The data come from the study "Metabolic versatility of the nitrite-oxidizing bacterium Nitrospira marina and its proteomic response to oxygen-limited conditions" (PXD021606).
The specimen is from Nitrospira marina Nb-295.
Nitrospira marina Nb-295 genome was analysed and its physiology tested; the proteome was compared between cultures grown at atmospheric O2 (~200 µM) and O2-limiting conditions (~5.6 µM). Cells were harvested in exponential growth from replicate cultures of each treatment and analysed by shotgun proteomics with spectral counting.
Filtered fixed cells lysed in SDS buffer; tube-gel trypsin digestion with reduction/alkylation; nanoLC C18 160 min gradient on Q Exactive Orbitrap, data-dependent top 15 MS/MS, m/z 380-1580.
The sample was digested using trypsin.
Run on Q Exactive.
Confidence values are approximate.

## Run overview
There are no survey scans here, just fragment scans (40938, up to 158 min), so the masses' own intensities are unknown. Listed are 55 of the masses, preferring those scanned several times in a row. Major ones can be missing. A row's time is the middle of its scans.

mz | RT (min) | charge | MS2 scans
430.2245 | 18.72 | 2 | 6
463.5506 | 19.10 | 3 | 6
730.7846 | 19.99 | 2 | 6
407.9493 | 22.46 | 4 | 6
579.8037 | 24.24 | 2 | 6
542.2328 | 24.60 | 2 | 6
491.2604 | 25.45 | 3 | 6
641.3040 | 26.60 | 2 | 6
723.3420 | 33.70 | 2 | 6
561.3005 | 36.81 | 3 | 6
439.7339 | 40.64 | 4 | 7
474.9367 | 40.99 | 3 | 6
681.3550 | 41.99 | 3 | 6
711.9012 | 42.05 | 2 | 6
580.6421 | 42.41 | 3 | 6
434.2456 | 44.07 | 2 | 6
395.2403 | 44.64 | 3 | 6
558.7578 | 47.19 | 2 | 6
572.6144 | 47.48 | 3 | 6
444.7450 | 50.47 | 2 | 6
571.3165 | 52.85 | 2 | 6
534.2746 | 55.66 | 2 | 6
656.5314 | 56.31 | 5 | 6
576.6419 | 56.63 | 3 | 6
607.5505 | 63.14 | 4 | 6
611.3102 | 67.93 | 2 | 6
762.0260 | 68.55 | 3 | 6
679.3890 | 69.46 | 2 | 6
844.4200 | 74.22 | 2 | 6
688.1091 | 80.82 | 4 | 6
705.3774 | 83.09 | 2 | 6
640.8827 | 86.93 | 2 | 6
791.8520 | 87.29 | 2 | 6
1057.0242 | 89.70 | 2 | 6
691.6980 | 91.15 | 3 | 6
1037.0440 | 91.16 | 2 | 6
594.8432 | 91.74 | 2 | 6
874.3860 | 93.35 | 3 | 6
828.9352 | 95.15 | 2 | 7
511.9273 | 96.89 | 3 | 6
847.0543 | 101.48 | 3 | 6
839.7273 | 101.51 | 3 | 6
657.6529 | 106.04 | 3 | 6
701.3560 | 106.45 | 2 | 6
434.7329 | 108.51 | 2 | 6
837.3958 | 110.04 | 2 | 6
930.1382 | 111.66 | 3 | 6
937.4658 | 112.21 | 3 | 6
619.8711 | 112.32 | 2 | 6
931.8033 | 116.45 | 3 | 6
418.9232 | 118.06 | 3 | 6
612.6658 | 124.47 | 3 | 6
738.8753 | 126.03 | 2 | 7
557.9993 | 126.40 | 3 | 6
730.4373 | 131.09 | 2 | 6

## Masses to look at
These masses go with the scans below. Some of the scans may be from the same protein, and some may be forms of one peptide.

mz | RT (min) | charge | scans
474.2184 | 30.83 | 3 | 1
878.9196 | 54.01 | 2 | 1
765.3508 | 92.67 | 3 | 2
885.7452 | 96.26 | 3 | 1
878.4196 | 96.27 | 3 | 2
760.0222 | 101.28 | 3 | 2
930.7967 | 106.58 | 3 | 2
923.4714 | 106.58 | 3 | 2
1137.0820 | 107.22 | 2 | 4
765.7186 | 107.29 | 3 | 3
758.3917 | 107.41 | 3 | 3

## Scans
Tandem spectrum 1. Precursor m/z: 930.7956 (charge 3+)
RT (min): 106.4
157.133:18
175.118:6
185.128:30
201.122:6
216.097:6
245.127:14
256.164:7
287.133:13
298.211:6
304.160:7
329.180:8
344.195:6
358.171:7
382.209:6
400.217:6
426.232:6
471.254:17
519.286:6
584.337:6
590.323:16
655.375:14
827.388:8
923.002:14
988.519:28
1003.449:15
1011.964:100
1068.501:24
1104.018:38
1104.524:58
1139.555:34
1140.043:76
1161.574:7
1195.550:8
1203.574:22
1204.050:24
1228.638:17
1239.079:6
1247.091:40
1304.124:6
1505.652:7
Peptide: LAISQAAIPFVYGNYGDQNGVASGLSR + a sodium ion in place of a proton (+21.982 Da) (site open) - about even, 40%
Source protein: 2-oxoacid:ferredoxin oxidoreductase, beta subunit (forB, A0A0K2G8D4, Nitrospira moscoviensis), if the peptide is right
Peak identities: 157.133: a2 | 175.118: y1 | 185.128: b2 | 201.122: int. IS | 216.097: int. SQ | 245.127: int. PF | 256.164: int. AAI | 287.133: int. SQA | 298.211: b3 | 329.180: int. ISQ | 344.195: int. PFV | 358.171: int. SQAA | 400.217: int. AISQ | 519.286: y5 | 584.337: b6 | 590.323: y6 | 655.375: b7 | 988.519: y10 | 1003.449: y19-NH3(2+) | 1011.964: y19(2+) | 1068.501: y20(2+) | 1104.018: y21(2+) | 1104.524: y21(2+) M+1 | 1203.574: y23(2+) | 1247.091: y24(2+)

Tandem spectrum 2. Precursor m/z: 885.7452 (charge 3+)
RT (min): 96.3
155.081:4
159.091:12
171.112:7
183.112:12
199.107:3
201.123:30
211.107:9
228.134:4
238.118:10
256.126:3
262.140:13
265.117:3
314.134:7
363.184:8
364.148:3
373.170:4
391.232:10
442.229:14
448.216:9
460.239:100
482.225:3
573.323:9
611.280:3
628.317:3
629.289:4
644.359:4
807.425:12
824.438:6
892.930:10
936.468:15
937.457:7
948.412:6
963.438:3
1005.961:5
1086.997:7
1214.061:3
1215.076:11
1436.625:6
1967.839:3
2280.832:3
Peptide: DIGPTYIQAYTSC(cam)NIEYAIPTDK plus a sodium ion in place of a proton (+21.982 Da), site not determined - about even, 40%
Source protein: a variant or close relative of 2-oxoacid:ferredoxin oxidoreductase, beta subunit (forB, A0A0K2G8D4, Nitrospira moscoviensis), if the peptide is right
Peak identities: 155.081: int. GP | 171.112: int. IG | 199.107: int. PT | 201.123: a2 | 211.107: b2-H2O | 228.134: int. NI | 262.140: y2 | 265.117: int. TY | 314.134: int. PTD | 363.184: y3 | 442.229: y4-H2O | 460.239: y4 | 573.323: y5 | 629.289: b6-H2O | 644.359: y6 | 807.425: y7 | 948.412: y16(2+) | 1214.061: y21(2+)

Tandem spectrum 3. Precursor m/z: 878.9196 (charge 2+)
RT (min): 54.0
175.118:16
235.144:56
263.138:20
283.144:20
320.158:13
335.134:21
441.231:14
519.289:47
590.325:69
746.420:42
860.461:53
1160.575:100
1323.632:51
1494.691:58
Peptide: VYGNYGDQNGVASGLSR - almost certain, 99%
Source protein: 2-oxoacid:ferredoxin oxidoreductase, beta subunit (forB, A0A0K2G8D4, Nitrospira moscoviensis)
Peak identities: 175.118: y1 | 235.144: a2 | 263.138: b2 | 320.158: b3 | 335.134: int. YGN | 519.289: y5 | 590.325: y6 | 746.420: y8 | 860.461: y9 | 1160.575: y12 | 1323.632: y13 | 1494.691: y15

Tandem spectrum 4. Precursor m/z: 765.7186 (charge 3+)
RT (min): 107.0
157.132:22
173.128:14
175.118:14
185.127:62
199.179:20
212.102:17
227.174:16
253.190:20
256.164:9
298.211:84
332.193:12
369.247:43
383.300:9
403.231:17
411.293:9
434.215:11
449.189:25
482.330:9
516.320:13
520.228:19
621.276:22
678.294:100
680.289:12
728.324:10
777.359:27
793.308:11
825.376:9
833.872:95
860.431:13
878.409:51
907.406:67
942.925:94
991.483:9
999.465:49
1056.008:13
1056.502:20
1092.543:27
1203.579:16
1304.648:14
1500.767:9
Peptide: LAIIAFPNPEDTITVGTAGC(cam)GR + a sodium ion in place of a proton (+21.982 Da) (site open) - highly likely, 90%
Source protein: a variant or close relative of 2-oxoacid:ferredoxin oxidoreductase, beta subunit (forB, A0A0K2G8D4, Nitrospira moscoviensis)
Peak identities: 157.132: a2 | 175.118: y1 | 185.127: b2 | 199.179: int. II-CO | 212.102: int. PN | 227.174: int. II | 298.211: b3 | 332.193: int. IAF | 369.247: int. AIIA | 383.300: a4 | 411.293: b4 | 449.189: y4 | 482.330: b5 | 520.228: y5 | 621.276: y6 | 678.294: y7 | 728.324: y14(2+) | 777.359: y8 | 833.872: y16(2+) | 878.409: y9 | 907.406: y17(2+) | 942.925: y18(2+) | 999.465: y19(2+) | 1056.008: y20(2+) | 1056.502: y20(2+) M+1 | 1092.543: y11 | 1304.648: b12 | 1500.767: b14-H2O

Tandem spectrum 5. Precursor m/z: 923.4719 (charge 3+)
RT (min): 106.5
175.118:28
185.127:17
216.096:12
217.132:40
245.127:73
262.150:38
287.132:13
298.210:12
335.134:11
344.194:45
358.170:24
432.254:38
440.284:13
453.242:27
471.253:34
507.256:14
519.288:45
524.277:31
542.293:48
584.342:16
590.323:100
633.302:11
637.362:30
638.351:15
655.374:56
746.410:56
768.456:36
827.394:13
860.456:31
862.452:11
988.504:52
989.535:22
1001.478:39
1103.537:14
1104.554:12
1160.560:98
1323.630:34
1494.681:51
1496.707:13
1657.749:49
Against scan 3, this peptide measures about 1011.57 Da heavier. Recurring here: scan 3's y1, y5, y6, y8, y9, y12, y13 and y15.
Peptide: LAISQAAIPFVYGNYGDQNGVASGLSR - almost certain, 99%
Source protein: 2-oxoacid:ferredoxin oxidoreductase, beta subunit (forB, A0A0K2G8D4, Nitrospira moscoviensis)
Peak identities: 175.118: y1 | 185.127: b2 | 216.096: int. SQ | 245.127: y2-NH3 | 262.150: y2 | 287.132: int. SQA | 298.210: b3 | 335.134: int. YGN | 344.194: int. PFV | 358.170: int. SQAA | 432.254: y4 | 507.256: int. PFVY | 519.288: y5 | 584.342: b6 | 590.323: y6 | 637.362: b7-H2O | 638.351: b7-NH3 | 655.374: b7 | 746.410: y8 | 768.456: b8 | 860.456: y9 | 988.504: y10 | 1103.537: y11 | 1160.560: y12 | 1323.630: y13 | 1494.681: y15 | 1657.749: y16

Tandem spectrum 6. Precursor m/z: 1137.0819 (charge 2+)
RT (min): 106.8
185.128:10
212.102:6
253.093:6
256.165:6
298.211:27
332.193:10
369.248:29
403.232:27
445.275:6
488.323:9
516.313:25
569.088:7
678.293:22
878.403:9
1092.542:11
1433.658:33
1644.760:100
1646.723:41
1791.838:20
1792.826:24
Against scan 4, the neutral mass is about 21.98 Da lighter. Shared peaks include scan 4's b2, b3, y7, y9 and y11.
Peptide: LAIIAFPNPEDTITVGTAGC(cam)GR - highly likely, 90%
Source protein: a variant or close relative of 2-oxoacid:ferredoxin oxidoreductase, beta subunit (forB, A0A0K2G8D4, Nitrospira moscoviensis)
Peak identities: 185.128: b2 | 212.102: int. PN | 298.211: b3 | 332.193: int. IAF | 369.248: int. AIIA | 445.275: int. IIAF | 678.293: y7 | 878.403: y9 | 1092.542: y11 | 1433.658: y14 | 1644.760: y16 | 1791.838: y17 | 1792.826: y17 M+1

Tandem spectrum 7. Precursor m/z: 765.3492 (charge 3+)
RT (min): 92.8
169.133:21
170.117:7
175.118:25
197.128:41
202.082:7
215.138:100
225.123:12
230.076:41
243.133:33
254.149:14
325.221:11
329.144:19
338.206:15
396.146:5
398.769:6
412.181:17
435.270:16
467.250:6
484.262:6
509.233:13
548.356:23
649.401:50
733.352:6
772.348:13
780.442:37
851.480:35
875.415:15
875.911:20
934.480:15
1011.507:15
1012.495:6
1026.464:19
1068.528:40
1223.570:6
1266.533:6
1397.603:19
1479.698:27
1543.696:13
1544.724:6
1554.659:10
Peptide: EILEEHPM(ox)C(cam)AGC(cam)AMTLFIR - highly likely, 90%
Source protein: a variant or close relative of 2-oxoacid:ferredoxin oxidoreductase, beta subunit (forB, A0A0K2G8D4, Nitrospira moscoviensis)
Peak identities: 175.118: y1 | 215.138: a2 | 225.123: b2-H2O | 243.133: b2 | 338.206: b3-H2O | 435.270: y3 | 467.250: b4-H2O | 509.233: int. LEEH | 548.356: y4 | 649.401: y5 | 733.352: b6-H2O | 772.348: y13(2+) | 780.442: y6 | 851.480: y7 | 1011.507: y8 | 1026.464: y17(2+) | 1068.528: y9 | 1543.696: y13

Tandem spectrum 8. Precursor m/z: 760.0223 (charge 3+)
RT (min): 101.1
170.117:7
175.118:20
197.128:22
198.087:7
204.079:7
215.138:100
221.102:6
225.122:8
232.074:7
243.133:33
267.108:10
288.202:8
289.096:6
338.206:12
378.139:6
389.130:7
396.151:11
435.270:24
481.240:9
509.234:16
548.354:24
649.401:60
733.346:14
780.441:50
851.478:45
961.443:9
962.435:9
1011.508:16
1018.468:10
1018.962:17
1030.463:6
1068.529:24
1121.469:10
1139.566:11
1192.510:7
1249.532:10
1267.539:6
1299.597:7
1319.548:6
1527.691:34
Against scan 7, the neutral mass is about 15.98 Da lighter. Shared peaks include scan 7's y1, y3, y4, y5, y6, y7, y8 and y9. Moved by the same mass, divided by the ion's charge: that scan's y13 to 1527.691, y17(2+) to 1018.468.
Peptide: EILEEHPMC(cam)AGC(cam)AMTLFIR - almost certain, 99%
Source protein: a variant or close relative of 2-oxoacid:ferredoxin oxidoreductase, beta subunit (forB, A0A0K2G8D4, Nitrospira moscoviensis)
Peak identities: 175.118: y1 | 204.079: int. C(cam)A-CO | 215.138: a2 | 225.122: b2-H2O | 232.074: int. C(cam)A | 243.133: b2 | 267.108: int. EH | 288.202: y2 | 289.096: int. C(cam)AG | 338.206: b3-H2O | 378.139: int. EEH-H2O | 389.130: int. PMC(cam) | 396.151: int. EEH | 435.270: y3 | 509.234: int. LEEH | 548.354: y4 | 649.401: y5 | 733.346: b6-H2O | 780.441: y6 | 851.478: y7 | 961.443: b8-H2O | 1011.508: y8 | 1018.468: y17(2+) | 1018.962: y17(2+) M+1 | 1068.529: y9 | 1121.469: b9-H2O | 1139.566: y10 | 1192.510: b10-H2O | 1249.532: b11-H2O | 1267.539: b11 | 1299.597: y11 | 1527.691: y13

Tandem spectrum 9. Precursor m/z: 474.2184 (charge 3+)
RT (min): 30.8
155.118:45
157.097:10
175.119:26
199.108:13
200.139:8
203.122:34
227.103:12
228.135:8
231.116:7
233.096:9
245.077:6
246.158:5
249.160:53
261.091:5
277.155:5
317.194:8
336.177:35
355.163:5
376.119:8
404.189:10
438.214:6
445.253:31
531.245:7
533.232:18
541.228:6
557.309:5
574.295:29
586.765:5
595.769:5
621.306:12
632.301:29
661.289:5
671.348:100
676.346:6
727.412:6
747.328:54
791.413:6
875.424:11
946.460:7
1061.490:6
Peptide: VMEDAKN(deam)VENDR - almost certain, 99%
Source protein: 2-oxoacid:ferredoxin oxidoreductase, beta subunit (forB, A0A0K2G8D4, Nitrospira moscoviensis)
Peak identities: 175.119: y1 | 203.122: a2 | 231.116: b2 | 376.119: int. MED | 404.189: y3 | 438.214: y7(2+) | 531.245: y9(2+) | 533.232: y4 | 586.765: y10-H2O(2+) | 595.769: y10(2+) | 632.301: y5 | 661.289: y11(2+) | 747.328: y6 | 875.424: y7 | 946.460: y8 | 1061.490: y9

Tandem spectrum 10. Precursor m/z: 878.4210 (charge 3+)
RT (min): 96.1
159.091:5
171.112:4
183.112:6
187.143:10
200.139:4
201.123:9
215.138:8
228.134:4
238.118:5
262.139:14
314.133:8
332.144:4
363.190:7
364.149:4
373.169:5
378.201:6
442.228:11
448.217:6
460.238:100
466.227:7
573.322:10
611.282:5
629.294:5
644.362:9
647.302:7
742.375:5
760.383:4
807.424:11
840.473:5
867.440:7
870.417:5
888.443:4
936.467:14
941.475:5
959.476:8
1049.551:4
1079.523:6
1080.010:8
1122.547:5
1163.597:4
Peptide: DIGPTYIQAYTSC(cam)NIEYAIPTDK - almost certain, 99%
Source protein: a variant or close relative of 2-oxoacid:ferredoxin oxidoreductase, beta subunit (forB, A0A0K2G8D4, Nitrospira moscoviensis)
Peak identities: 171.112: int. IG | 200.139: int. NI-CO | 201.123: a2 | 228.134: int. NI | 262.139: y2 | 314.133: int. PTD | 363.190: y3 | 364.149: int. EYA | 378.201: int. TYI | 442.228: y4-H2O | 460.238: y4 | 466.227: b5-H2O | 573.322: y5 | 629.294: b6-H2O | 644.362: y6 | 647.302: b6 | 742.375: b7-H2O | 760.383: b7 | 807.424: y7 | 888.443: b8 | 936.467: y8 | 941.475: b9-H2O | 959.476: b9 | 1049.551: y9 | 1122.547: b10 | 1163.597: y10

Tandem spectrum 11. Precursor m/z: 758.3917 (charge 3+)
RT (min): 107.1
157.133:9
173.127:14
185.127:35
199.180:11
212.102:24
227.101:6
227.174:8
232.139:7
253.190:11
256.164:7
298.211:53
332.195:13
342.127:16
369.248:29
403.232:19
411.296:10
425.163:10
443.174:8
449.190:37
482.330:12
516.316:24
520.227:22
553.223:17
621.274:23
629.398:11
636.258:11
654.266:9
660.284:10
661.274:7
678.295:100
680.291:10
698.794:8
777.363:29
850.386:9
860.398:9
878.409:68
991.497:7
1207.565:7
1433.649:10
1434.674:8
Same neutral mass as scan 6, in a different charge state and at about the same time. Recurring here: that scan's b2, b3, y7, y9 and y14.
Peptide: LAIIAFPNPEDTITVGTAGC(cam)GR - almost certain, 99%
Source protein: a variant or close relative of 2-oxoacid:ferredoxin oxidoreductase, beta subunit (forB, A0A0K2G8D4, Nitrospira moscoviensis)
Peak identities: 157.133: a2 | 185.127: b2 | 199.180: int. II-CO | 212.102: int. PN | 227.101: int. PE | 227.174: int. II | 232.139: y2 | 298.211: b3 | 332.195: int. IAF | 342.127: int. PED | 369.248: int. AIIA | 411.296: b4 | 443.174: int. PEDT | 449.190: y4 | 482.330: b5 | 520.227: y5 | 553.223: int. PNPED | 621.274: y6 | 629.398: b6 | 654.266: int. PNPEDT | 660.284: y7-H2O | 661.274: y7-NH3 | 678.295: y7 | 777.363: y8 | 860.398: y9-H2O | 878.409: y9 | 991.497: y10 | 1207.565: y12 | 1433.649: y14

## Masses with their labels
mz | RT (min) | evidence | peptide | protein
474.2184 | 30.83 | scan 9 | VMEDAKN(deam)VENDR | forB
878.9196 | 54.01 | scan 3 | VYGNYGDQNGVASGLSR | forB
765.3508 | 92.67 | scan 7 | EILEEHPM(ox)C(cam)AGC(cam)AMTLFIR | a variant or close relative of forB
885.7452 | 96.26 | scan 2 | DIGPTYIQAYTSC(cam)NIEYAIPTDK with a sodium ion in place of a proton (+21.982 Da); the site is not settled (only a guess) | a variant or close relative of forB, if the peptide is right
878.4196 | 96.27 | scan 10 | DIGPTYIQAYTSC(cam)NIEYAIPTDK | a variant or close relative of forB
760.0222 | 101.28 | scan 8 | EILEEHPMC(cam)AGC(cam)AMTLFIR | a variant or close relative of forB
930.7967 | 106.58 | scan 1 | LAISQAAIPFVYGNYGDQNGVASGLSR with a sodium ion in place of a proton (+21.982 Da) (unlocalised) (only a guess) | forB, if the peptide is right
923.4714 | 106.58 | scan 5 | LAISQAAIPFVYGNYGDQNGVASGLSR | forB
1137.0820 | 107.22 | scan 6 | LAIIAFPNPEDTITVGTAGC(cam)GR | a variant or close relative of forB
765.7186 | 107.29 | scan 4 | LAIIAFPNPEDTITVGTAGC(cam)GR and a sodium ion in place of a proton (+21.982 Da), position not fixed by the fragments | a variant or close relative of forB
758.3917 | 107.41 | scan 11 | LAIIAFPNPEDTITVGTAGC(cam)GR | a variant or close relative of forB

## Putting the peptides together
- Scans 3, 4, 5, 6, 7, 8, 9, 10 and 11: 6 peptides of 2-oxoacid:ferredoxin oxidoreductase, beta subunit (forB, A0A0K2G8D4, Nitrospira moscoviensis) or of its close relatives. Scans 1 and 2 may belong here too.